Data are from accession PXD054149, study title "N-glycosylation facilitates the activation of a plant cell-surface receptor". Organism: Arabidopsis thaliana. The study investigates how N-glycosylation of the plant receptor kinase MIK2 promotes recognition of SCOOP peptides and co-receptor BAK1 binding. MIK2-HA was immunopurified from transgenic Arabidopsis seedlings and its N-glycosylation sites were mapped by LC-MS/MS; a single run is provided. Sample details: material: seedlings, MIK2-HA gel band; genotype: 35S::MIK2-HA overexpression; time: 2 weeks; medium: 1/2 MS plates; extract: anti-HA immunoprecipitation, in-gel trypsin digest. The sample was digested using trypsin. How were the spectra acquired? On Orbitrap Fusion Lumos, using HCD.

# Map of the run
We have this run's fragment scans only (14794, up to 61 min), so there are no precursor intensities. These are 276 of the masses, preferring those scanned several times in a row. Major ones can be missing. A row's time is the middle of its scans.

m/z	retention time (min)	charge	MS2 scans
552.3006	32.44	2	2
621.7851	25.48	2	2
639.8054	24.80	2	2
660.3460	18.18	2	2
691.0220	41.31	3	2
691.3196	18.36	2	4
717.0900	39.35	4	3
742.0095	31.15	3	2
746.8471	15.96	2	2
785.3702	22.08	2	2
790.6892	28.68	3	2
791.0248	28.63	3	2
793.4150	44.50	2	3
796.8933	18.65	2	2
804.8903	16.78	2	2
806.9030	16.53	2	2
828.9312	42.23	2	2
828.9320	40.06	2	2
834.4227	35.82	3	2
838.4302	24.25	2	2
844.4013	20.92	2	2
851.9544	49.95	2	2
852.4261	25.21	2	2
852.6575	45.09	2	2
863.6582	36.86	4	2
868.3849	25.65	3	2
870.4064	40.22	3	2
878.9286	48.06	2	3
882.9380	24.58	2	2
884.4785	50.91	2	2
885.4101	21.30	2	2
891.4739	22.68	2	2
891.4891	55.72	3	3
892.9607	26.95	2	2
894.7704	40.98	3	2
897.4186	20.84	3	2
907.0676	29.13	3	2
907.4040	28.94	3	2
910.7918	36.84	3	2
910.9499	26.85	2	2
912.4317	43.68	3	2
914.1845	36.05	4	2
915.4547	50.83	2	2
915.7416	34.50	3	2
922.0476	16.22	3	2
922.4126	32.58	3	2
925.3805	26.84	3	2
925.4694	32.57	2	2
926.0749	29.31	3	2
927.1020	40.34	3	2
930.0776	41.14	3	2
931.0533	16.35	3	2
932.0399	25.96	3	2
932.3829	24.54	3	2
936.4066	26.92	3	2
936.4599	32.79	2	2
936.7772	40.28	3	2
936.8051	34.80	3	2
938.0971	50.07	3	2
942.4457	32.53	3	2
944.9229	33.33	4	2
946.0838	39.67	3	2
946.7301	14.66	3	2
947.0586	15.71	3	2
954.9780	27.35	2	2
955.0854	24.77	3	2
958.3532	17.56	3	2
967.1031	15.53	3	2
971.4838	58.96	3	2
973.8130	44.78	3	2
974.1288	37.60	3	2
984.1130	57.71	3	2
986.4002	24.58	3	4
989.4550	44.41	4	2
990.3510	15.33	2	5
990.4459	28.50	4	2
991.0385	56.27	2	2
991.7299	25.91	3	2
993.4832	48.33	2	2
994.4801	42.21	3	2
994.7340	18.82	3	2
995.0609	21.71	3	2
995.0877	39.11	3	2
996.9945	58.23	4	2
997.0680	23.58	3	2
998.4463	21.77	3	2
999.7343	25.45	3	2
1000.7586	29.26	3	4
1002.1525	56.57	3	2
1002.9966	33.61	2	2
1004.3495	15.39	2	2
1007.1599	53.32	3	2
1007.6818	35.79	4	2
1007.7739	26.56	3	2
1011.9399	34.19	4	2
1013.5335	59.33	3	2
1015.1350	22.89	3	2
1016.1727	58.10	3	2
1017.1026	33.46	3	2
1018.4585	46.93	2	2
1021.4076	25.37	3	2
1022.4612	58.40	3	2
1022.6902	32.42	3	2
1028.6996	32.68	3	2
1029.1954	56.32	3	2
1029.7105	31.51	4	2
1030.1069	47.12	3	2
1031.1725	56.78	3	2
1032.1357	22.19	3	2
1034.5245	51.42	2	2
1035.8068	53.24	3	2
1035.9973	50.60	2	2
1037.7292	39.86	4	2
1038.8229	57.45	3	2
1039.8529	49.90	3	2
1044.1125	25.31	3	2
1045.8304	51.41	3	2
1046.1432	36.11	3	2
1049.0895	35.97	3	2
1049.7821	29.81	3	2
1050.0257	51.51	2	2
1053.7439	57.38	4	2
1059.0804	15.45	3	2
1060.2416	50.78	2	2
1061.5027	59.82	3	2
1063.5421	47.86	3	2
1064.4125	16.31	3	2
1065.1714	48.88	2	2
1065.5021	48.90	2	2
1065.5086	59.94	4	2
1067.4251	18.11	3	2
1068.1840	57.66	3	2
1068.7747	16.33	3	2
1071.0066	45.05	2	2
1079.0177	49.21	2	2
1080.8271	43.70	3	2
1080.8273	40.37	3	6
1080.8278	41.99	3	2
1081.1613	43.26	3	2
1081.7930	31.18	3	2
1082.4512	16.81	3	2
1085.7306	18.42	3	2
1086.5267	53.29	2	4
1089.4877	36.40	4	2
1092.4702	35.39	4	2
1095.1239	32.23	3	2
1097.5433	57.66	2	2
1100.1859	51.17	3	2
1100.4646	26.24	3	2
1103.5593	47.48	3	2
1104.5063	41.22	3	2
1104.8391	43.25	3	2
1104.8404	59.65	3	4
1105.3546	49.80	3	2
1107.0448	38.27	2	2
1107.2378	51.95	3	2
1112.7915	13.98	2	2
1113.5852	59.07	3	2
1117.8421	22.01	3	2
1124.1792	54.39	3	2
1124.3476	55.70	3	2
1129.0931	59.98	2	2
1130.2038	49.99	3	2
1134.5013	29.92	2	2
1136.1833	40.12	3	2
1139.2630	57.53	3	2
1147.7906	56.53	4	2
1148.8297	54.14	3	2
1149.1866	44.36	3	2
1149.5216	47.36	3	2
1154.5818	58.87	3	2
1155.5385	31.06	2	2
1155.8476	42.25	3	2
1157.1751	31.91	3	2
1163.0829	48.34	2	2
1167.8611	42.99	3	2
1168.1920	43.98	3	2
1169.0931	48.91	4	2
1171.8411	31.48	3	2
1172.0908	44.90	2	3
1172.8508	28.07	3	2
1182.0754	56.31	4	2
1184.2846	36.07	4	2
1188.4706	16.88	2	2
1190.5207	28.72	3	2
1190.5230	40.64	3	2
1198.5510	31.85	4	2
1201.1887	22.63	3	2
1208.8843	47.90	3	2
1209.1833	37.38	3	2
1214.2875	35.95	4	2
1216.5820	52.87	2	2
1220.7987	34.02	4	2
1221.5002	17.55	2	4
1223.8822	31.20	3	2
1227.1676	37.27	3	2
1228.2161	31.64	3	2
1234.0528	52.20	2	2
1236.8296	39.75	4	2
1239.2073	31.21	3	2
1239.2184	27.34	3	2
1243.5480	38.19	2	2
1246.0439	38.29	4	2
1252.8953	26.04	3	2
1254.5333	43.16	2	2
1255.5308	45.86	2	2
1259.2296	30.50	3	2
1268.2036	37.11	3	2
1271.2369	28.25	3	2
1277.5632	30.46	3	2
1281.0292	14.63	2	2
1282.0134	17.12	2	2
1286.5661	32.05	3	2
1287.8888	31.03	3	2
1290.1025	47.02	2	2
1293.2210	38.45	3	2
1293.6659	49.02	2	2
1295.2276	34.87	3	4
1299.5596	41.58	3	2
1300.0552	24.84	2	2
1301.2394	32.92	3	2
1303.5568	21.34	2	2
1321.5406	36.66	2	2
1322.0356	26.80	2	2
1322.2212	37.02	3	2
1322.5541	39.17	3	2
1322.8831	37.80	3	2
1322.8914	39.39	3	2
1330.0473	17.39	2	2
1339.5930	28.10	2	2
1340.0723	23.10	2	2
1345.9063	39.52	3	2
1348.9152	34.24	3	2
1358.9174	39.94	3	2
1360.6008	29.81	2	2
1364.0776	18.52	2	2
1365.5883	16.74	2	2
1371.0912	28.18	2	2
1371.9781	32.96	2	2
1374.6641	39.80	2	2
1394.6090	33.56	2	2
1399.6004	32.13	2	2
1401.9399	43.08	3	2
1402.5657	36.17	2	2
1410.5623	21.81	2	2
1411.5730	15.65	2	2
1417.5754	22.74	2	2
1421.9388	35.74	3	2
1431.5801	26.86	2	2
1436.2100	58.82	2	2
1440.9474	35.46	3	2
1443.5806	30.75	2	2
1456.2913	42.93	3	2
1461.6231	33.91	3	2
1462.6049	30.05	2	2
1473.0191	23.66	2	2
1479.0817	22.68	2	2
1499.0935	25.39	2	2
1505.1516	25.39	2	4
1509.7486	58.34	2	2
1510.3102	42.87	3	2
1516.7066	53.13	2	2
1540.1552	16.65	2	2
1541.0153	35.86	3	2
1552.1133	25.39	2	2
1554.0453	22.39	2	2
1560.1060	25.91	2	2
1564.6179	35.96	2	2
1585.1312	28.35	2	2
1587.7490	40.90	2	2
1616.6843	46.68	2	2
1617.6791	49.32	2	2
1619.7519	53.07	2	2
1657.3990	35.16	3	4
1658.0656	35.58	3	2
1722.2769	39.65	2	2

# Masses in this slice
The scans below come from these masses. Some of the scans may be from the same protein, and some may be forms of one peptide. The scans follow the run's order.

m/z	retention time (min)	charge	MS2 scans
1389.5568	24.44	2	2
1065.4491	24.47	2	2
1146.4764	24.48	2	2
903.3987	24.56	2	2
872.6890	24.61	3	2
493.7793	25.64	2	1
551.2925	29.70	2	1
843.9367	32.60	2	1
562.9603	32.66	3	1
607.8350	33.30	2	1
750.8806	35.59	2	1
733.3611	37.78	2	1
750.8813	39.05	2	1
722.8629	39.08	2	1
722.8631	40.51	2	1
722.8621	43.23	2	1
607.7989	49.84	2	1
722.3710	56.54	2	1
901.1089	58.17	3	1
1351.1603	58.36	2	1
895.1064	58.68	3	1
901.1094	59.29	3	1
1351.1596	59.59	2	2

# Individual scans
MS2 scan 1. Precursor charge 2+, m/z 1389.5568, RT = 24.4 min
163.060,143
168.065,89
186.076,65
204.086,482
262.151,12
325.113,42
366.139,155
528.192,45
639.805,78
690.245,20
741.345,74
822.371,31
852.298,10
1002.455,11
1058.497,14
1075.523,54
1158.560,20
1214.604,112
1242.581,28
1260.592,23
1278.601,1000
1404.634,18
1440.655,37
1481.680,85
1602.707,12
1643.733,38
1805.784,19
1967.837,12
What each peak is: nothing assigned
Call: none found

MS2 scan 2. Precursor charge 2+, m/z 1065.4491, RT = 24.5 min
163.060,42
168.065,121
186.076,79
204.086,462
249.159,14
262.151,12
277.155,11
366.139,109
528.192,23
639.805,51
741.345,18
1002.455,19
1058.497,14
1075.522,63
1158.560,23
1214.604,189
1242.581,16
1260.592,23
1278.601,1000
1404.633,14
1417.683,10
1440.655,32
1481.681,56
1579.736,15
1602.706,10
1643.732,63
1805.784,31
What each peak is: Y1 at 1278.601, HexNAc oxonium at 204.086, HexNAc-2H2O oxonium at 168.065, HexHexNAc oxonium at 366.139, HexNAc-H2O oxonium at 186.076, Y3 at 1643.732, Y0 at 1075.522, Y2 at 1481.681, Y1(2+) at 639.805, Y4 at 1805.784, Hex2HexNAc oxonium at 528.192, Y2(2+) at 741.345, a2 at 249.159, y2 at 262.151, b2 at 277.155
Call: LYYM[Oxidation]N[Glycan:HexNAc2Hex4]LSR
Match probability: 90%
Close rivals: n/a
Source protein: MDIS1-interacting receptor like kinase 2 (MIK2, Q8VZG8)

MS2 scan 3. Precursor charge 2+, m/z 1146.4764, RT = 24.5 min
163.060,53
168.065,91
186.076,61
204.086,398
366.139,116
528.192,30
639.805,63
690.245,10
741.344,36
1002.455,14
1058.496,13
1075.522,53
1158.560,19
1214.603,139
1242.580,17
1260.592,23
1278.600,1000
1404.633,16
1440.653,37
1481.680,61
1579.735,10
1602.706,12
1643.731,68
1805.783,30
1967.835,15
What each peak is: nothing assigned
Call: no reliable match

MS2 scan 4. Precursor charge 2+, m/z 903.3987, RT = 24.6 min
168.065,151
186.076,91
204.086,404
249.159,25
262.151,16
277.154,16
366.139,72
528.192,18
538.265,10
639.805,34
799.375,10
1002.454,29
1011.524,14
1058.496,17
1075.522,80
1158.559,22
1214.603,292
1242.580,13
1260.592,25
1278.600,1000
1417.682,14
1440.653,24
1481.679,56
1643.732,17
What each peak is: Y1 at 1278.600, HexNAc oxonium at 204.086, HexNAc-2H2O oxonium at 168.065, HexNAc-H2O oxonium at 186.076, Y0 at 1075.522, HexHexNAc oxonium at 366.139, Y2 at 1481.679, Y1(2+) at 639.805, a2 at 249.159, Hex2HexNAc oxonium at 528.192, Y3 at 1643.732, b2 at 277.154, y2 at 262.151, y6 at 799.375, Y0(2+) at 538.265
Call: LYYM[Oxidation]N[Glycan:HexNAc2Hex2]LSR
Match probability: 90%
Close rivals: n/a
Source protein: MDIS1-interacting receptor like kinase 2 (MIK2, Q8VZG8)

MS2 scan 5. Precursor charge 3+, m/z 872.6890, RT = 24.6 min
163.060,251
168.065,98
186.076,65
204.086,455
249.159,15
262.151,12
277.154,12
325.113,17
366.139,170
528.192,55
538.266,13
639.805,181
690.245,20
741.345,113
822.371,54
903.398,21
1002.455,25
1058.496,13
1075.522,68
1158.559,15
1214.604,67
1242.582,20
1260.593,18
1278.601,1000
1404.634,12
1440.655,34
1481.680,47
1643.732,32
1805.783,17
What each peak is: Y1 at 1278.601, HexNAc oxonium at 204.086, Y1(2+) at 639.805, HexHexNAc oxonium at 366.139, Y2(2+) at 741.345, HexNAc-2H2O oxonium at 168.065, Y0 at 1075.522, HexNAc-H2O oxonium at 186.076, Hex2HexNAc oxonium at 528.192, Y3(2+) at 822.371, Y2 at 1481.680, Y3 at 1643.732, Y4(2+) at 903.398, Y4 at 1805.783, a2 at 249.159, Y0(2+) at 538.266, y2 at 262.151, b2 at 277.154
Call: LYYM[Oxidation]N[Glycan:HexNAc2Hex7]LSR
Match probability: 90%
Close rivals: n/a
Source protein: MDIS1-interacting receptor like kinase 2 (MIK2, Q8VZG8)

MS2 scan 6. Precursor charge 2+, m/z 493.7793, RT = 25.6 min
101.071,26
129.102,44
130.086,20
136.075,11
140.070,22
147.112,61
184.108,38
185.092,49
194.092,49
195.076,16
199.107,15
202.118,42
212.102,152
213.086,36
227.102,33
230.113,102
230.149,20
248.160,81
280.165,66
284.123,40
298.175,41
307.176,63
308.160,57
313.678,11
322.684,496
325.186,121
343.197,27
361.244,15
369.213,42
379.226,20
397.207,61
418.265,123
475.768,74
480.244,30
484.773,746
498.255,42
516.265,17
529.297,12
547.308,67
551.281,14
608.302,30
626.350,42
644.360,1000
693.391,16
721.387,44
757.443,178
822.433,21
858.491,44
What each peak is: y6 at 644.360, parent-H2O(2+) at 484.773, y6(2+) at 322.684, y7 at 757.443, b2-H2O at 212.102, y4 at 418.265, b3-H2O at 325.186, b2 at 230.113, y2 at 248.160, y5 at 547.308, internal IPEG at 397.207, y1 at 147.112, y8 at 858.491, b7-H2O at 721.387, y1-H2O at 129.102, internal PEGLT at 498.255, y6-H2O at 626.350, a2 at 202.118, internal PEG at 284.123, b2-NH3 at 213.086, internal PE at 227.102, b6-H2O at 608.302, b3 at 343.197, a1 at 101.071, b8-H2O at 822.433, y1-NH3 at 130.086, y7(2+) at 379.226, y2-H2O at 230.149, y3 at 361.244, internal PE-CO at 199.107, b5-H2O at 551.281, y5-H2O at 529.297, y6-H2O(2+) at 313.678
Call: QTIPEGLTK
Match probability: 99%
Close rivals: n/a
Source protein: MDIS1-interacting receptor like kinase 2 (MIK2, Q8VZG8)

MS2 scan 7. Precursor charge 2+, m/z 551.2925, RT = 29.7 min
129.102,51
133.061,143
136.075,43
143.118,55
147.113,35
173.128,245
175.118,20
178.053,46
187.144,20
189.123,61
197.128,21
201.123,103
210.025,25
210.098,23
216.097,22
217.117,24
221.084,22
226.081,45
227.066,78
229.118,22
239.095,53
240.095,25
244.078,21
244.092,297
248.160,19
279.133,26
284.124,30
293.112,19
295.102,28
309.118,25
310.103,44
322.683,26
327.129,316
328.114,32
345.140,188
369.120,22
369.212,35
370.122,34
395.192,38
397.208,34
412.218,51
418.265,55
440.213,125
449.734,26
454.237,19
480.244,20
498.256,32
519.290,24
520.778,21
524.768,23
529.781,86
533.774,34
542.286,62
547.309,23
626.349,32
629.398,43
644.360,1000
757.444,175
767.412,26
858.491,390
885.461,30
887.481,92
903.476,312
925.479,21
Compared with scan 6, this peptide measures about 115.03 Da heavier. Recurring here: scan 6's y1, y2, y4, y5, y6, y6(2+), y7 and y8. Moved by the same mass: that scan's b2 to 345.140 (b3 here).
What each peak is: y6 at 644.360, y8 at 858.491, b3-H2O at 327.129, b2 at 244.092, b3 at 345.140, y7 at 757.444, b4-H2O at 440.213, b2-NH3 at 227.066, parent-H2O(2+) at 542.286, y4 at 418.265, y1-H2O at 129.102, b2-H2O at 226.081, y1 at 147.113, internal IPEG at 397.208, internal PEGLT at 498.256, y6-H2O at 626.349, b3-NH3 at 328.114, internal PEG at 284.124, y6(2+) at 322.683, y5 at 547.309, a2 at 216.097, y2 at 248.160
Call: DQTIPEGLTK
Match probability: 99%
Close rivals: n/a
Source protein: MDIS1-interacting receptor like kinase 2 (MIK2, Q8VZG8)

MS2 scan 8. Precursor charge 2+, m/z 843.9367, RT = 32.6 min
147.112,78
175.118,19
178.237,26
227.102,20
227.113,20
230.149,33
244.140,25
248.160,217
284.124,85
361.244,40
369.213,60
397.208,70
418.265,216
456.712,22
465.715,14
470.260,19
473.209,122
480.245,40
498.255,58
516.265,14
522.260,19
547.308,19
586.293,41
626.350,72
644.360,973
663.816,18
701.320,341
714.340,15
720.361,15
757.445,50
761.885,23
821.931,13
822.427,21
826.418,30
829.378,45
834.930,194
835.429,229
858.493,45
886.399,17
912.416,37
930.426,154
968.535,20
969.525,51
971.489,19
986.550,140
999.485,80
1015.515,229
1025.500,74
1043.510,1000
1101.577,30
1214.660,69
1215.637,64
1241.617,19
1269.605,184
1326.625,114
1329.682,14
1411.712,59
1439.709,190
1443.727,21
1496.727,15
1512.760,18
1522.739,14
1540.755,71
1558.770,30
Relative to scan 7, this peptide measures about 585.29 Da heavier. The peaks in common include scan 7's y1, y2, y4, y5, y6, y7 and y8. Shifted by that mass: scan 7's b2 to 829.378 (b7 here), b3 to 930.426 (b8 here).
What each peak is: b9 at 1043.510, y6 at 644.360, b6 at 701.320, parent-NH3(2+) at 835.429, a9 at 1015.515, y2 at 248.160, y4 at 418.265, parent-H2O(2+) at 834.930, b13 at 1439.709, b11 at 1269.605, b8 at 930.426, y9 at 986.550, b4 at 473.209, b12 at 1326.625, internal PEG at 284.124, y1 at 147.112, b9-H2O at 1025.500, y6-H2O at 626.350, b14 at 1540.755, internal IPEG at 397.208, y11 at 1214.660, a13 at 1411.712, internal PEGLT at 498.255, y9-NH3 at 969.525, y7 at 757.445, b7 at 829.378, y8 at 858.493, b5 at 586.293, y3 at 361.244, b8-H2O at 912.416, y2-H2O at 230.149, y10 at 1101.577, b2 at 244.140, b8-H2O(2+) at 456.712, y13 at 1443.727, b2-NH3 at 227.113, y9-H2O at 968.535, internal PE at 227.102, y5 at 547.308, b9(2+) at 522.260, a11 at 1241.617, a14 at 1512.760, b12(2+) at 663.816, b13(2+) at 720.361, y12 at 1329.682, b14-H2O at 1522.739, b8(2+) at 465.715
Call: SRNDLDQTIPEGLTK
Match probability: 99%
Close rivals: n/a
Source protein: MDIS1-interacting receptor like kinase 2 (MIK2, Q8VZG8)

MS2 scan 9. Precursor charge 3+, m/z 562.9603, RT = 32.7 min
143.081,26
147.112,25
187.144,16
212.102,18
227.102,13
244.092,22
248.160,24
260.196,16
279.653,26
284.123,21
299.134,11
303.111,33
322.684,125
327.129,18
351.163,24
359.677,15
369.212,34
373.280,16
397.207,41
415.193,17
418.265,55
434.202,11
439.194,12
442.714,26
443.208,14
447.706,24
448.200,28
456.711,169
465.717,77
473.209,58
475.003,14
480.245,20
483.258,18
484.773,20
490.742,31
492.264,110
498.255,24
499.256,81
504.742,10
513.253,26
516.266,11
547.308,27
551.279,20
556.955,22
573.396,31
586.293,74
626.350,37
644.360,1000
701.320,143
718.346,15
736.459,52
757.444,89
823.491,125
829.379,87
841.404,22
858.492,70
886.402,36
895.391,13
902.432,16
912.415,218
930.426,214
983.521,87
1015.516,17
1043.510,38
Same neutral mass as scan 8, in a different charge state and at about the same time. The peaks in common include scan 8's b9, y1, y2, y4, y5, y6, y7 and y8.
What each peak is: y6 at 644.360, b8-H2O at 912.415, b8 at 930.426, b8-H2O(2+) at 456.711, b6 at 701.320, y6(2+) at 322.684, y7 at 757.444, b7 at 829.379, b8(2+) at 465.717, b5 at 586.293, y8 at 858.492, b4 at 473.209, y4 at 418.265, internal IPEG at 397.207, b9 at 1043.510, y6-H2O at 626.350, y5 at 547.308, b9-H2O(2+) at 513.253, y1 at 147.112, internal PEGLT at 498.255, y2 at 248.160, b6(2+) at 351.163, parent-H2O(3+) at 556.955, internal DQ at 244.092, internal PEG at 284.123, y9-H2O(2+) at 484.773, a9 at 1015.516, b7(2+) at 415.193, a8 at 902.432, internal PE at 227.102
Call: SRNDLDQTIPEGLTK
Match probability: 99%
Close rivals: n/a
Source protein: MDIS1-interacting receptor like kinase 2 (MIK2, Q8VZG8)

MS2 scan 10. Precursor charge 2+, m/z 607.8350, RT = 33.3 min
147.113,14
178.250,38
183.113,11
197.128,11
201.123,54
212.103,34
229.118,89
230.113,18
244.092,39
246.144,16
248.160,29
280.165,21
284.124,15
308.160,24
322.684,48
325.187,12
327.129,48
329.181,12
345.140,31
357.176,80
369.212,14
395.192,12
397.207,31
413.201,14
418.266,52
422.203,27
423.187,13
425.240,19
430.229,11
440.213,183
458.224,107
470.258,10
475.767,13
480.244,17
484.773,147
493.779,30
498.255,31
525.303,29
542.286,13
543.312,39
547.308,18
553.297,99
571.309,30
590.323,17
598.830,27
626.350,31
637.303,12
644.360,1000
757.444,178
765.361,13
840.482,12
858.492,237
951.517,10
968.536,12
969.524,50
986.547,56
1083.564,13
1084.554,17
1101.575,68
Relative to scan 7, this peptide measures about 113.09 Da heavier. The peaks in common include scan 7's y1, y2, y4, y5, y6, y6(2+), y7 and y8. Moved by the same mass: that scan's b2 to 357.176 (b3 here), b3 to 458.224 (b4 here).
What each peak is: y6 at 644.360, y8 at 858.492, b4-H2O at 440.213, y7 at 757.444, y9-H2O(2+) at 484.773, b4 at 458.224, b5-H2O at 553.297, b2 at 229.118, b3 at 357.176, y10 at 1101.575, y9 at 986.547, a2 at 201.123, y4 at 418.266, y9-NH3 at 969.524, internal DQT-H2O at 327.129, y6(2+) at 322.684, internal DQ at 244.092, a5 at 543.312, internal QT-H2O at 212.103, y6-H2O at 626.350, internal PEGLT at 498.255, internal DQT at 345.140, internal IPEG at 397.207, y9(2+) at 493.779, b5 at 571.309, y2 at 248.160, parent-H2O(2+) at 598.830, y5 at 547.308, internal QT at 230.113, y10-NH3 at 1084.554, internal PEG at 284.124, y1 at 147.113, y10-H2O at 1083.564, y10-H2O(2+) at 542.286, y9-H2O at 968.536, a3 at 329.181, y8-H2O at 840.482, a4 at 430.229
Call: LDQTIPEGLTK
Match probability: 99%
Close rivals: n/a
Source protein: MDIS1-interacting receptor like kinase 2 (MIK2, Q8VZG8)

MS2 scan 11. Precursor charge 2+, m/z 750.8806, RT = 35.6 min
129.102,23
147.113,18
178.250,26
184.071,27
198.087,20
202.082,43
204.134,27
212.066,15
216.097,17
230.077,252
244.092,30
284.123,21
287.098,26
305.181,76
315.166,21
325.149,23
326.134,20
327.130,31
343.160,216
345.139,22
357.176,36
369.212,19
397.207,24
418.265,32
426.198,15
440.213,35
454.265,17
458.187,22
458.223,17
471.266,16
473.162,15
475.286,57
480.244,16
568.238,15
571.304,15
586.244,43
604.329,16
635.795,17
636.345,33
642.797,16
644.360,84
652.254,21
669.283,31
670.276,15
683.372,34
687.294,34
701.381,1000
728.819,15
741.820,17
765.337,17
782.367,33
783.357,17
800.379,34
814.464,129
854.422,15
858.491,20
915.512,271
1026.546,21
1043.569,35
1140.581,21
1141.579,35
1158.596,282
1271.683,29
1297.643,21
What each peak is: nothing assigned
Call: none found

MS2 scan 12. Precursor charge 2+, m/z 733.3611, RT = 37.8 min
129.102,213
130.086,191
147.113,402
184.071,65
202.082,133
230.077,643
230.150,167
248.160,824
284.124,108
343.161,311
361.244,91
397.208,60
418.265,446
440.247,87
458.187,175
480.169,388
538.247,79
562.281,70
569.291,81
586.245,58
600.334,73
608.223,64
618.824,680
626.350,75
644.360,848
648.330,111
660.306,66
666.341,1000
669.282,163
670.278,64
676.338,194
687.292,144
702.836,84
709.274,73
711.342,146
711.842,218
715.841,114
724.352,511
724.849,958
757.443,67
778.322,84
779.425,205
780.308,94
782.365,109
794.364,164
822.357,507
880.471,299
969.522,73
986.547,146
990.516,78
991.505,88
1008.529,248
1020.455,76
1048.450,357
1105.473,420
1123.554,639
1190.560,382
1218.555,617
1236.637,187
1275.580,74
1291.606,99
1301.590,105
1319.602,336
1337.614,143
Relative to scan 8, the neutral mass is about 221.15 Da lighter. The peaks in common include scan 8's y1, y2, y3 and y4. Shifted by that mass: scan 8's b11 to 1048.450 (b9 here), b12 to 1105.473 (b10 here), b13 to 1218.555 (b11 here), b14 to 1319.602 (b12 here).
What each peak is: y6 at 666.341, parent-NH3(2+) at 724.849, y2 at 248.160, y11(2+) at 618.824, b2 at 230.077, y10 at 1123.554, b11 at 1218.555, parent-H2O(2+) at 724.352, y4 at 418.265, b10 at 1105.473, y1 at 147.113, a11 at 1190.560, b9 at 1048.450, b12 at 1319.602, b3 at 343.161, y8 at 880.471, y9 at 1008.529, y1-H2O at 129.102, y7 at 779.425, y12(2+) at 676.338, y1-NH3 at 130.086, y11 at 1236.637, b4 at 458.187, y2-H2O at 230.150, b6-H2O at 669.282, b6 at 687.292, a2 at 202.082, y6-H2O at 648.330, b7-H2O at 782.365, b12-H2O at 1301.590, a12 at 1291.606, y3 at 361.244, y9-NH3 at 991.505, internal QTIP at 440.247, y5 at 569.291, y9-H2O at 990.516, a9 at 1020.455, y10(2+) at 562.281, b5 at 586.245
Call: NDLDQTIPEGLTK plus a sodium ion in place of a proton (+21.982 Da), site not determined
Match probability: 90%
Close rivals: n/a
Source protein: MDIS1-interacting receptor like kinase 2 (MIK2, Q8VZG8)

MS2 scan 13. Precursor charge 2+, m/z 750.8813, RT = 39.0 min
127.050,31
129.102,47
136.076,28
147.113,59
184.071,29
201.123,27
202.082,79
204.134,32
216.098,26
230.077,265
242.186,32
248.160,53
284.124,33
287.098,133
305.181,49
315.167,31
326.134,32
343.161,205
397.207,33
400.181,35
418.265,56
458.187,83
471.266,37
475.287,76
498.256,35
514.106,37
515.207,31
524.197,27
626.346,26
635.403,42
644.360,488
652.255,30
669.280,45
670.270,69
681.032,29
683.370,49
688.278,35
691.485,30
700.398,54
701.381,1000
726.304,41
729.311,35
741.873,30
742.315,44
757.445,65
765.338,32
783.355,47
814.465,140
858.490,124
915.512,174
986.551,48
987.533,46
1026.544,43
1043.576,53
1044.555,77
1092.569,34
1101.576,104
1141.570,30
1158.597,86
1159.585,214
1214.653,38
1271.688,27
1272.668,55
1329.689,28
What each peak is: y6 at 701.381, b2 at 230.077, b3 at 343.161, y8 at 915.512, y7 at 814.465, y10 at 1158.597, b4 at 458.187, a2 at 202.082, b6-NH3 at 670.270, y1 at 147.113, y4 at 418.265, y9 at 1043.576, y2 at 248.160, y6-H2O at 683.370, y1-H2O at 129.102, b7-NH3 at 783.355, b6-H2O at 669.280, y9-NH3 at 1026.544, internal TIPE[Carbamidomethyl] at 498.256, internal PE[Carbamidomethyl] at 284.124, internal IPE[Carbamidomethyl] at 397.207, b3-NH3 at 326.134, a3 at 315.167, parent-H2O(2+) at 741.873, y10-NH3 at 1141.570, y11 at 1271.688
Call: NDLDQTIPE[Carbamidomethyl]GLTK
Match probability: 45%
Close rivals: n/a
Source protein: MDIS1-interacting receptor like kinase 2 (MIK2, Q8VZG8), if the peptide is right

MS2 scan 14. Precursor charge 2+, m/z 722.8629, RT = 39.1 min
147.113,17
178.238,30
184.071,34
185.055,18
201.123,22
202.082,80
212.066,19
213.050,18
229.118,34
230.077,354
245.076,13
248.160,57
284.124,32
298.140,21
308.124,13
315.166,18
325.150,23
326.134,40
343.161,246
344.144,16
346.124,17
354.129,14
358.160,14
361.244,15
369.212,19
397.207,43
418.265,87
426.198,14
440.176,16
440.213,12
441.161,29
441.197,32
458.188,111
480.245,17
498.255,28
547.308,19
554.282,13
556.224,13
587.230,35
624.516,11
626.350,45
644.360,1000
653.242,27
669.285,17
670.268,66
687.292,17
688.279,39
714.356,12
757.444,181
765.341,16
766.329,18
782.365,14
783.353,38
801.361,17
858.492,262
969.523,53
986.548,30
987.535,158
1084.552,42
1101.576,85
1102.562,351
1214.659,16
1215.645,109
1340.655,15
Against scan 12, this peptide measures about 21.00 Da lighter. The peaks in common include scan 12's b2, b3, b4, y1, y2, y3 and y4. Moved by the same mass: scan 12's y9 to 987.535, y10 to 1102.562, y11 to 1215.645.
What each peak is: y6 at 644.360, b2 at 230.077, y10 at 1102.562, y8 at 858.492, b3 at 343.161, y7 at 757.444, y9 at 987.535, b4 at 458.188, y11 at 1215.645, y4 at 418.265, a2 at 202.082, b6-H2O at 670.268, y2 at 248.160, y9-H2O at 969.523, y6-H2O at 626.350, internal IPEG at 397.207, y10-H2O at 1084.552, b3-NH3 at 326.134, b6 at 688.279, b7-H2O at 783.353, b5 at 587.230, internal DL at 229.118, internal PEG at 284.124, b4-NH3 at 441.161, internal PEGLT at 498.255, b3-H2O at 325.150, internal DL-CO at 201.123, y5 at 547.308, b2-H2O at 212.066, b2-NH3 at 213.050, a3 at 315.166, internal DQ[Deamidated]T at 346.124, y1 at 147.113, b7 at 801.361, b4-H2O at 440.176, internal DLD at 344.144, y3 at 361.244, internal LDQ[Deamidated] at 358.160, internal DQ[Deamidated] at 245.076
Call: NDLDQ[Deamidated]TIPEGLTK
Match probability: 99%
Close rivals: n/a
Source protein: MDIS1-interacting receptor like kinase 2 (MIK2, Q8VZG8)

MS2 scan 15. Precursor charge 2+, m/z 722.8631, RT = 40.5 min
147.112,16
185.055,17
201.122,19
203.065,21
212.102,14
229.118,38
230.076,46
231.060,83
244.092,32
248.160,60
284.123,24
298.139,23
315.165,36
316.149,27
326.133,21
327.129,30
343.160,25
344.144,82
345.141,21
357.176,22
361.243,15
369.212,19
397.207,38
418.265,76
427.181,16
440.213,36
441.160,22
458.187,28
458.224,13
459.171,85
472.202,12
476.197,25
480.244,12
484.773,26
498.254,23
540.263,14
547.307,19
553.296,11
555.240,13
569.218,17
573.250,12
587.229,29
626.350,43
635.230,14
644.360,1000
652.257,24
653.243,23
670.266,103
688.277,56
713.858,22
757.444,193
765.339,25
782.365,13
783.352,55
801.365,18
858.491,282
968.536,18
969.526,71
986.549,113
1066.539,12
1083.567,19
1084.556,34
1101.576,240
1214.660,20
The same precursor as scan 14. A modification may sit on another residue here, which would move the fragments between the two sites. Recurring here: that scan's y1, y2, y3, y4, y5, y6, y7 and y8.
What each peak is: y6 at 644.360, y8 at 858.491, y10 at 1101.576, y7 at 757.444, y9 at 986.549, b6-H2O at 670.266, b4 at 459.171, b2 at 231.060, b3 at 344.144, y4 at 418.265, y9-NH3 at 969.526, y2 at 248.160, b6 at 688.277, b7-H2O at 783.352, y6-H2O at 626.350, internal IPEG at 397.207, internal DL at 229.118, y10-NH3 at 1084.556, internal DQ at 244.092, internal DQT-H2O at 327.129, b5 at 587.229, a3 at 316.149, y9-H2O(2+) at 484.773, internal PEG at 284.123, internal PEGLT at 498.254, b4-H2O at 441.160, internal LDQ at 357.176, parent-H2O(2+) at 713.858, b3-H2O at 326.133, internal DQT at 345.141, a2 at 203.065, y11 at 1214.660, y10-H2O at 1083.567, y5 at 547.307, internal DL-CO at 201.122, b7 at 801.365, y9-H2O at 968.536, b5-H2O at 569.218, y1 at 147.112, y3 at 361.243, internal LDQT at 458.224, internal DLDQ at 472.202
Call: N[Deamidated]DLDQTIPEGLTK
Match probability: 99%
Close rivals: n/a
Source protein: MDIS1-interacting receptor like kinase 2 (MIK2, Q8VZG8)

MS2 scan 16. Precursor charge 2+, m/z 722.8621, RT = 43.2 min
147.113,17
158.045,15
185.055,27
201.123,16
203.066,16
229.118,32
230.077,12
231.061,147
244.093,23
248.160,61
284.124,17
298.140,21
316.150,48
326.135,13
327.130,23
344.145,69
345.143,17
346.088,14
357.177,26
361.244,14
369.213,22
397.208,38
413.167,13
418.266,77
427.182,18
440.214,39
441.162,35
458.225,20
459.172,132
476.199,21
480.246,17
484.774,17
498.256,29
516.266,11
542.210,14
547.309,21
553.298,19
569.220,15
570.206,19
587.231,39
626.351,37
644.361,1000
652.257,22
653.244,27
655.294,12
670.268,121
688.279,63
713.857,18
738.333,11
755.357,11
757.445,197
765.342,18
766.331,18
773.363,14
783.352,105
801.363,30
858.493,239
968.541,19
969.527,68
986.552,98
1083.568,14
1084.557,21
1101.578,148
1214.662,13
Same precursor as scan 14, but 4 min later. A modification may sit on another residue here, which would move the fragments between the two sites. Shared peaks include scan 14's y1, y2, y3, y4, y5, y6, y7 and y8.
What each peak is: y6 at 644.361, y8 at 858.493, y7 at 757.445, y10 at 1101.578, b2 at 231.061, b4 at 459.172, b6-H2O at 670.268, b7-H2O at 783.352, y9 at 986.552, y4 at 418.266, b3 at 344.145, y9-NH3 at 969.527, b6 at 688.279, y2 at 248.160, a3 at 316.150, b5 at 587.231, internal IPEG at 397.208, y6-H2O at 626.351, b4-H2O at 441.162, internal DL at 229.118, b7 at 801.363, internal PEGLT at 498.256, internal LDQ at 357.177, internal DQ at 244.093, internal DQT-H2O at 327.130, y10-NH3 at 1084.557, y5 at 547.309, internal LDQT at 458.225, y9-H2O at 968.541, b5-NH3 at 570.206, parent-H2O(2+) at 713.857, internal DQT at 345.143, y9-H2O(2+) at 484.774, internal PEG at 284.124, y1 at 147.113, internal DL-CO at 201.123, a2 at 203.066, b5-H2O at 569.220, a7 at 773.363, y10-H2O at 1083.568, y3 at 361.244, y11 at 1214.662, b3-H2O at 326.135
Call: N[Deamidated]DLDQTIPEGLTK
Match probability: 99%
Close rivals: n/a
Source protein: MDIS1-interacting receptor like kinase 2 (MIK2, Q8VZG8)

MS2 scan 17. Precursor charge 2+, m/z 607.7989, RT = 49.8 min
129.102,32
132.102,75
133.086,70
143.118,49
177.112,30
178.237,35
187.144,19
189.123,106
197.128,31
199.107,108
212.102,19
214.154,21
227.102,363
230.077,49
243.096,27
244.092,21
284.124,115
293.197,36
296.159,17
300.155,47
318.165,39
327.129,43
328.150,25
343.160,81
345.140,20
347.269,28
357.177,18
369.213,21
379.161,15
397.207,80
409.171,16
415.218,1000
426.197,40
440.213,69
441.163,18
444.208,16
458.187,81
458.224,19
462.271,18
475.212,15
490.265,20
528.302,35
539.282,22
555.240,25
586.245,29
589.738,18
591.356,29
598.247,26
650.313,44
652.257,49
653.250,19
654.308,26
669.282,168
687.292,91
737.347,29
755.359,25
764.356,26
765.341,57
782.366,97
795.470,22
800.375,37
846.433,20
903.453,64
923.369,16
Compared with scan 14, the neutral mass is about 230.13 Da lighter. Recurring here: that scan's b2, b3 and b4.
What each peak is: y4 at 415.218, internal PE at 227.102, b6-H2O at 669.282, internal PEG at 284.124, internal PE-CO at 199.107, y2 at 189.123, b7-H2O at 782.366, b6 at 687.292, b3 at 343.160, b4 at 458.187, y4-H2O at 397.207, y1 at 132.102, b2 at 230.077, y3-H2O at 300.155, internal DQT-H2O at 327.129, y3 at 318.165, b7 at 800.375, y5 at 528.302, b5 at 586.245, internal DQ at 244.092, internal DQT at 345.140, internal LDQT at 458.224, internal LDQ at 357.177, b4-NH3 at 441.163
Call: NDLDQTIPEGL
Match probability: 99%
Close rivals: n/a
Source protein: MDIS1-interacting receptor like kinase 2 (MIK2, Q8VZG8)

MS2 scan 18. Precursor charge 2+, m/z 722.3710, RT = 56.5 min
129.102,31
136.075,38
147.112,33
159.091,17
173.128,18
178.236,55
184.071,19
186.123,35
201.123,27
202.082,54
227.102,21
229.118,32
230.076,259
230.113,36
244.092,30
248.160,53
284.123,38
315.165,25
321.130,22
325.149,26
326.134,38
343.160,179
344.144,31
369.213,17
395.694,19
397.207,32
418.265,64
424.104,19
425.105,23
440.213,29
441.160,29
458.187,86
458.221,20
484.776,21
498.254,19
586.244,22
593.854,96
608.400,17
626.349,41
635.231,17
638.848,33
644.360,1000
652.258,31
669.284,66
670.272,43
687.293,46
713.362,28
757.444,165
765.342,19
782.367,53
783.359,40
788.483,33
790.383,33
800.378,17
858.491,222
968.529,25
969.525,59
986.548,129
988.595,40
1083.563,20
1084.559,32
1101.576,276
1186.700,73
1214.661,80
Relative to scan 16, this peptide measures about 0.98 Da lighter. The peaks in common include scan 16's y2, y4, y6, y7, y8, y9, y10 and y11. Moved by the same mass: that scan's b2 to 230.076, b3 to 343.160, b4 to 458.187, b5 to 586.244, b6 to 687.293.
What each peak is: y6 at 644.360, y10 at 1101.576, b2 at 230.076, y8 at 858.491, b3 at 343.160, y7 at 757.444, y9 at 986.548, b4 at 458.187, y11 at 1214.661, b6-H2O at 669.284, y4 at 418.265, y9-NH3 at 969.525, a2 at 202.082, y2 at 248.160, b7-H2O at 782.367, b6 at 687.293, b6-NH3 at 670.272, y6-H2O at 626.349, b3-NH3 at 326.134, internal PEG at 284.123, internal QT at 230.113, y1 at 147.112, internal DL at 229.118, y10-NH3 at 1084.559, internal IPEG at 397.207, internal DLD at 344.144, y1-H2O at 129.102, internal DQ at 244.092, b4-NH3 at 441.160, parent-H2O(2+) at 713.362, internal DL-CO at 201.123, b3-H2O at 325.149, a3 at 315.165, b5 at 586.244, y9-H2O(2+) at 484.776, internal PE at 227.102, internal LDQT at 458.221, y10-H2O at 1083.563, internal PEGLT at 498.254, b7 at 800.378
Call: NDLDQTIPEGLTK
Match probability: 99%
Close rivals: n/a
Source protein: MDIS1-interacting receptor like kinase 2 (MIK2, Q8VZG8)

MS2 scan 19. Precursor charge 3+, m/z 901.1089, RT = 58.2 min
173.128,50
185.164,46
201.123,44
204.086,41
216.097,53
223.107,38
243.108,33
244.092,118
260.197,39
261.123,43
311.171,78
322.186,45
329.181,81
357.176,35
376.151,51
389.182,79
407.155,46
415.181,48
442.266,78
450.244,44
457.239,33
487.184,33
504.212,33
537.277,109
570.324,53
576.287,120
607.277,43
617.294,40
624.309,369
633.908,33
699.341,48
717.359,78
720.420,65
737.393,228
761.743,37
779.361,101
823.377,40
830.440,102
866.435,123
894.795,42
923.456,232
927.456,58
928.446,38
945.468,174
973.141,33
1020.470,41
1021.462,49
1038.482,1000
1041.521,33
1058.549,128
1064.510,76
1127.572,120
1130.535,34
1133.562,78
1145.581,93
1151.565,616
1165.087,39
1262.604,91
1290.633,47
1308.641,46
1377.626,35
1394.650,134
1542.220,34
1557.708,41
What each peak is: y9 at 1038.482, y10 at 1151.565, y5 at 624.309, y8 at 923.456, y6 at 737.393, b8 at 945.468, b9 at 1058.549, y7 at 866.435, y10(2+) at 576.287, b10-H2O at 1127.572, y4 at 537.277, b7 at 830.440, b10 at 1145.581, y11-NH3 at 1262.604, b3 at 329.181, internal LQM[Oxidation] at 389.182, b3-H2O at 311.171, b4 at 442.266, b6 at 717.359, y10-H2O at 1133.562, b8-H2O at 927.456, b5 at 570.324, internal SQ at 216.097, internal M[Oxidation]LD at 376.151, a2 at 173.128, y9-NH3 at 1021.462, b6-H2O at 699.341, internal LDGE at 415.181, b11-H2O at 1290.633, b11 at 1308.641, y2 at 322.186, b2 at 201.123, y3 at 450.244, y5-NH3 at 607.277, y9-H2O at 1020.470, b8-NH3 at 928.446, internal QLD at 357.176, y19(2+) at 1130.535, internal NQ at 243.108, b9-NH3 at 1041.521, internal QM[Oxidation]LD at 504.212, internal SQLQ at 457.239
Call: LSQLQM[Oxidation]LDLSYNQLDGEISSQFR
Match probability: 99%
Close rivals: n/a
Source protein: MDIS1-interacting receptor like kinase 2 (MIK2, Q8VZG8)

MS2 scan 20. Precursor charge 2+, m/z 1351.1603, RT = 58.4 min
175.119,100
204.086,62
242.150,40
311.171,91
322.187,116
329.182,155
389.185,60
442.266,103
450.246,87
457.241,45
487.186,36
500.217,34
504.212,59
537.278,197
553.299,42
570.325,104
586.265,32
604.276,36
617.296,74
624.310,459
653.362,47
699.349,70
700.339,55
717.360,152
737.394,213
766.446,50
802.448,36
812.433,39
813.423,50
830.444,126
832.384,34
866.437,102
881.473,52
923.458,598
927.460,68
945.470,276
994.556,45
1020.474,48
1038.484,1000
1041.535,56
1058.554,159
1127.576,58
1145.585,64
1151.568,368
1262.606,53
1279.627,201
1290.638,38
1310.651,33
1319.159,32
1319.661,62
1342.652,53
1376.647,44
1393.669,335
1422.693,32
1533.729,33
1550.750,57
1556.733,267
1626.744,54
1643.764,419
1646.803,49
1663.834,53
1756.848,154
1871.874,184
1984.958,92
Same neutral mass as scan 19, at another charge and at about the same time. Shared peaks include scan 19's y3, y4, y5, y6, y7, y8, y9 and y10.
What each peak is: y9 at 1038.484, y8 at 923.458, y5 at 624.310, y14 at 1643.764, y10 at 1151.568, y12 at 1393.669, b8 at 945.470, y13 at 1556.733, y6 at 737.394, y11 at 1279.627, y4 at 537.278, y16 at 1871.874, b9 at 1058.554, b3 at 329.182, y15 at 1756.848, b6 at 717.360, b7 at 830.444, y2 at 322.187, b5 at 570.325, b4 at 442.266, y7 at 866.437, y1 at 175.119, y17 at 1984.958, b3-H2O at 311.171, y3 at 450.246, b6-H2O at 699.349, b8-H2O at 927.460, b10 at 1145.585, parent-CH4SO(2+) M+1 at 1319.661, internal LQM[Oxidation] at 389.185, internal QM[Oxidation]LD at 504.212, b10-H2O at 1127.576, b13 at 1550.750, b9-NH3 at 1041.535, b6-NH3 at 700.339, y14-NH3 at 1626.744, parent-NH3(2+) at 1342.652, b14 at 1663.834, y11-NH3 at 1262.606, b8-CH4SO at 881.473, b7-CH4SO at 766.446, b7-NH3 at 813.423, b14-NH3 at 1646.803, y9-H2O at 1020.474, b6-CH4SO at 653.362, internal SQLQ at 457.241, b9-CH4SO at 994.556, y12-NH3 at 1376.647, b5-NH3 at 553.299, internal QL at 242.150, b7-H2O at 812.433, b11-H2O at 1290.638, a7 at 802.448, b13-NH3 at 1533.729, parent-CH4SO(2+) at 1319.159, b12 at 1422.693
Call: LSQLQM[Oxidation]LDLSYNQLDGEISSQFR
Match probability: 99%
Close rivals: n/a
Source protein: MDIS1-interacting receptor like kinase 2 (MIK2, Q8VZG8)

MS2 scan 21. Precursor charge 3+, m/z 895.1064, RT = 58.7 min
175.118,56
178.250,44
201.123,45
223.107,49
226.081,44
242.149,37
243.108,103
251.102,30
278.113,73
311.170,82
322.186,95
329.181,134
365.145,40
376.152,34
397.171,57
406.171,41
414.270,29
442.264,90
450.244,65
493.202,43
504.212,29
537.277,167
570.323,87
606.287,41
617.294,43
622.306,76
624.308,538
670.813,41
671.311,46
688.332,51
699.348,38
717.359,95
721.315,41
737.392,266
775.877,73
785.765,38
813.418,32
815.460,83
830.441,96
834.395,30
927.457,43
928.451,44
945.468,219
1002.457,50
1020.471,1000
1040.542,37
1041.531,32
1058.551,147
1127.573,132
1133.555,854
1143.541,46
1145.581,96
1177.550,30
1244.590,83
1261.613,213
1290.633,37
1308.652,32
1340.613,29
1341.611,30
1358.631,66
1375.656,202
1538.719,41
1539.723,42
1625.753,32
Relative to scan 19, the neutral mass is about 18.01 Da lighter. Shared peaks include scan 19's b9, b10, b11, y2, y3, y4, y5 and y6. Shifted by that mass: that scan's y9 to 1020.471, y10 to 1133.555.
What each peak is: y9 at 1020.471, y10 at 1133.555, y5 at 624.308, y6 at 737.392, b8 at 945.468, y11 at 1261.613, y12 at 1375.656, y4 at 537.277, b9 at 1058.551, b3 at 329.181, b10-H2O at 1127.573, internal NQ at 243.108, b10 at 1145.581, b7 at 830.441, b6 at 717.359, y2 at 322.186, b4 at 442.264, b5 at 570.323, y11-NH3 at 1244.590, b3-H2O at 311.170, y11-H2O(2+) at 622.306, internal YN at 278.113, y12-NH3 at 1358.631, y3 at 450.244, internal LD[Dehydrated]GE at 397.171, y1 at 175.118, y12(2+) at 688.332, y9-H2O at 1002.457, internal SY-CO at 223.107, b2 at 201.123, internal SYNQ at 493.202, b8-H2O at 927.457, y13 M+1 at 1539.723, internal YNQ at 406.171, y13 at 1538.719, internal SYN at 365.145, b6-H2O at 699.348, b9-H2O at 1040.542, internal QL at 242.149, b11-H2O at 1290.633, internal M[Oxidation]LD at 376.152, b7-NH3 at 813.418, y14 at 1625.753, b9-NH3 at 1041.531, b11 at 1308.652, internal SY at 251.102, internal QM[Oxidation]LD at 504.212, a4 at 414.270
Call: LSQLQM[Oxidation]LDLSYNQLD[Dehydrated]GEISSQFR
Match probability: 75%
Close rivals: LSQLQM[Oxidation]LDLSYNQLDGE[Dehydrated]ISSQFR, 15%
Localization is not certain.
Source protein: MDIS1-interacting receptor like kinase 2 (MIK2, Q8VZG8)

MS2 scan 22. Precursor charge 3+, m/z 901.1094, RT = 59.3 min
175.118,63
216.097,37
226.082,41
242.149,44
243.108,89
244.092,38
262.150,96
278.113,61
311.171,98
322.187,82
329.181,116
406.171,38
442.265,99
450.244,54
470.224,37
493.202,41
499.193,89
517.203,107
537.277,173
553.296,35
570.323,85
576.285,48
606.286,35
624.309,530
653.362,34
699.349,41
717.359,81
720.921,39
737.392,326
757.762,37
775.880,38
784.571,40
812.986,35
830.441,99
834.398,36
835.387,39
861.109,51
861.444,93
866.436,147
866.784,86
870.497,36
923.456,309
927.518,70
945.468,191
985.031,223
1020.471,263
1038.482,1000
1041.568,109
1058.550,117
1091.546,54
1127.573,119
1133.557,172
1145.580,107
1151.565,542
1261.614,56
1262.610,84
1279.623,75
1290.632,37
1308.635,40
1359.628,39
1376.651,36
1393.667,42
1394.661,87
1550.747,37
The same neutral mass as scan 20, in a different charge state. Shared peaks include scan 20's y5, y6, y7, y8, y9, y10, y11 and y12.
What each peak is: y9 at 1038.482, y10 at 1151.565, y5 at 624.309, y6 at 737.392, y8 at 923.456, y9-H2O at 1020.471, b8 at 945.468, y4 at 537.277, y10-H2O at 1133.557, y7 at 866.436, b10-H2O at 1127.573, b9 at 1058.550, b3 at 329.181, b10 at 1145.580, b4 at 442.265, b7 at 830.441, b3-H2O at 311.171, internal NQ at 243.108, b5 at 570.323, y11-H2O M+1 at 1262.610, y2 at 322.187, b6 at 717.359, y11 at 1279.623, y1 at 175.118, internal YN at 278.113, y11-H2O at 1261.614, y3 at 450.244, y10(2+) at 576.285, internal QL at 242.149, y12 at 1393.667, b6-H2O at 699.349, internal SYNQ at 493.202, b11 at 1308.635, internal YNQ at 406.171, b13 at 1550.747, internal SQ at 216.097, b11-H2O at 1290.632, y21(3+) at 834.398, y12-NH3 at 1376.651, b5-NH3 at 553.296, b6-CH4SO at 653.362
Call: LSQLQM[Oxidation]LDLSYNQLDGEISSQFR
Match probability: 99%
Close rivals: n/a
Source protein: MDIS1-interacting receptor like kinase 2 (MIK2, Q8VZG8)

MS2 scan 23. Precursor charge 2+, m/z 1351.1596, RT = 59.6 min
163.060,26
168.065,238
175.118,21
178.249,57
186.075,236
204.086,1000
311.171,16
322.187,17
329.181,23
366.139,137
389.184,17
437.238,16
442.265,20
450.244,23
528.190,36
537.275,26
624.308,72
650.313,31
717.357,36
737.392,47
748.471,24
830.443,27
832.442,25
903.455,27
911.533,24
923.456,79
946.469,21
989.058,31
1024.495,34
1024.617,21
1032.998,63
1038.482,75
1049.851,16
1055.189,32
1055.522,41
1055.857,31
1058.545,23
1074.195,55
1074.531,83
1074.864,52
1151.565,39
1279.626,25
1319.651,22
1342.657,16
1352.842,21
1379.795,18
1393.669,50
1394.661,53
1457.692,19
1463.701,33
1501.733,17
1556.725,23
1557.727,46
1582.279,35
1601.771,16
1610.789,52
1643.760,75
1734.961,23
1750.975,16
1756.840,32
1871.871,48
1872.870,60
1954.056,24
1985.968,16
The same neutral mass as scan 19, at another charge. Recurring here: that scan's y2, y3, y4, y5, y6, y8, y9 and y10.
What each peak is: y8 at 923.456, y9 at 1038.482, y14 at 1643.760, y5 at 624.308, y16 M+1 at 1872.870, y12 M+1 at 1394.661, y12 at 1393.669, y16 at 1871.871, y6 at 737.392, y10 at 1151.565, b6 at 717.357, y15 at 1756.840, b7 at 830.443, y4 at 537.275, y11 at 1279.626, y3 at 450.244, y13 at 1556.725, b3 at 329.181, b9 at 1058.545, y1 at 175.118, b4 at 442.265, y2 at 322.187, internal LQM[Oxidation] at 389.184, b3-H2O at 311.171
Call: LSQLQM[Oxidation]LDLSYNQLDGEISSQFR
Match probability: 99%
Close rivals: n/a
Source protein: MDIS1-interacting receptor like kinase 2 (MIK2, Q8VZG8)

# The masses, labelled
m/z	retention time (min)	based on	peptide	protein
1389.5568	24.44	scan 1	unknown	-
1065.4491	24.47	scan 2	LYYM[Oxidation]N[Glycan:HexNAc2Hex4]LSR	MIK2
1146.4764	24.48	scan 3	unknown	-
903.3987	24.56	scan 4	LYYM[Oxidation]N[Glycan:HexNAc2Hex2]LSR	MIK2
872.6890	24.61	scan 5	LYYM[Oxidation]N[Glycan:HexNAc2Hex7]LSR	MIK2
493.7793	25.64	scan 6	QTIPEGLTK	MIK2
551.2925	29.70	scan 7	DQTIPEGLTK	MIK2
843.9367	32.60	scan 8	SRNDLDQTIPEGLTK	MIK2
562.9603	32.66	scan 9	SRNDLDQTIPEGLTK	MIK2
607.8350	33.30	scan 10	LDQTIPEGLTK	MIK2
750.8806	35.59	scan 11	unknown	-
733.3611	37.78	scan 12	NDLDQTIPEGLTK with a sodium ion in place of a proton (+21.982 Da); the site is not settled	MIK2
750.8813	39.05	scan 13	NDLDQTIPE[Carbamidomethyl]GLTK (only a guess)	MIK2, if the peptide is right
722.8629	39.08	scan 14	NDLDQ[Deamidated]TIPEGLTK	MIK2
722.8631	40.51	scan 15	N[Deamidated]DLDQTIPEGLTK	MIK2
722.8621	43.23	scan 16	N[Deamidated]DLDQTIPEGLTK	MIK2
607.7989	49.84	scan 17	NDLDQTIPEGL	MIK2
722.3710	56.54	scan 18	NDLDQTIPEGLTK	MIK2
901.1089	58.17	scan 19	LSQLQM[Oxidation]LDLSYNQLDGEISSQFR	MIK2
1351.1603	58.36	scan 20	LSQLQM[Oxidation]LDLSYNQLDGEISSQFR	MIK2
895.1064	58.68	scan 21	LSQLQM[Oxidation]LDLSYNQLD[Dehydrated]GEISSQFR (site uncertain)	MIK2
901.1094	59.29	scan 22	LSQLQM[Oxidation]LDLSYNQLDGEISSQFR	MIK2
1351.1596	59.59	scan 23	LSQLQM[Oxidation]LDLSYNQLDGEISSQFR	MIK2

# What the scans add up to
- Scans 2, 4, 5, 6, 7, 8, 9, 10, 12, 14, 15, 16, 17, 18, 19, 20, 21, 22 and 23: 8 peptides of MDIS1-interacting receptor like kinase 2 (MIK2, Q8VZG8). These scans cover residues 576-619 of its 1045 residues. Scan 13 may belong here too.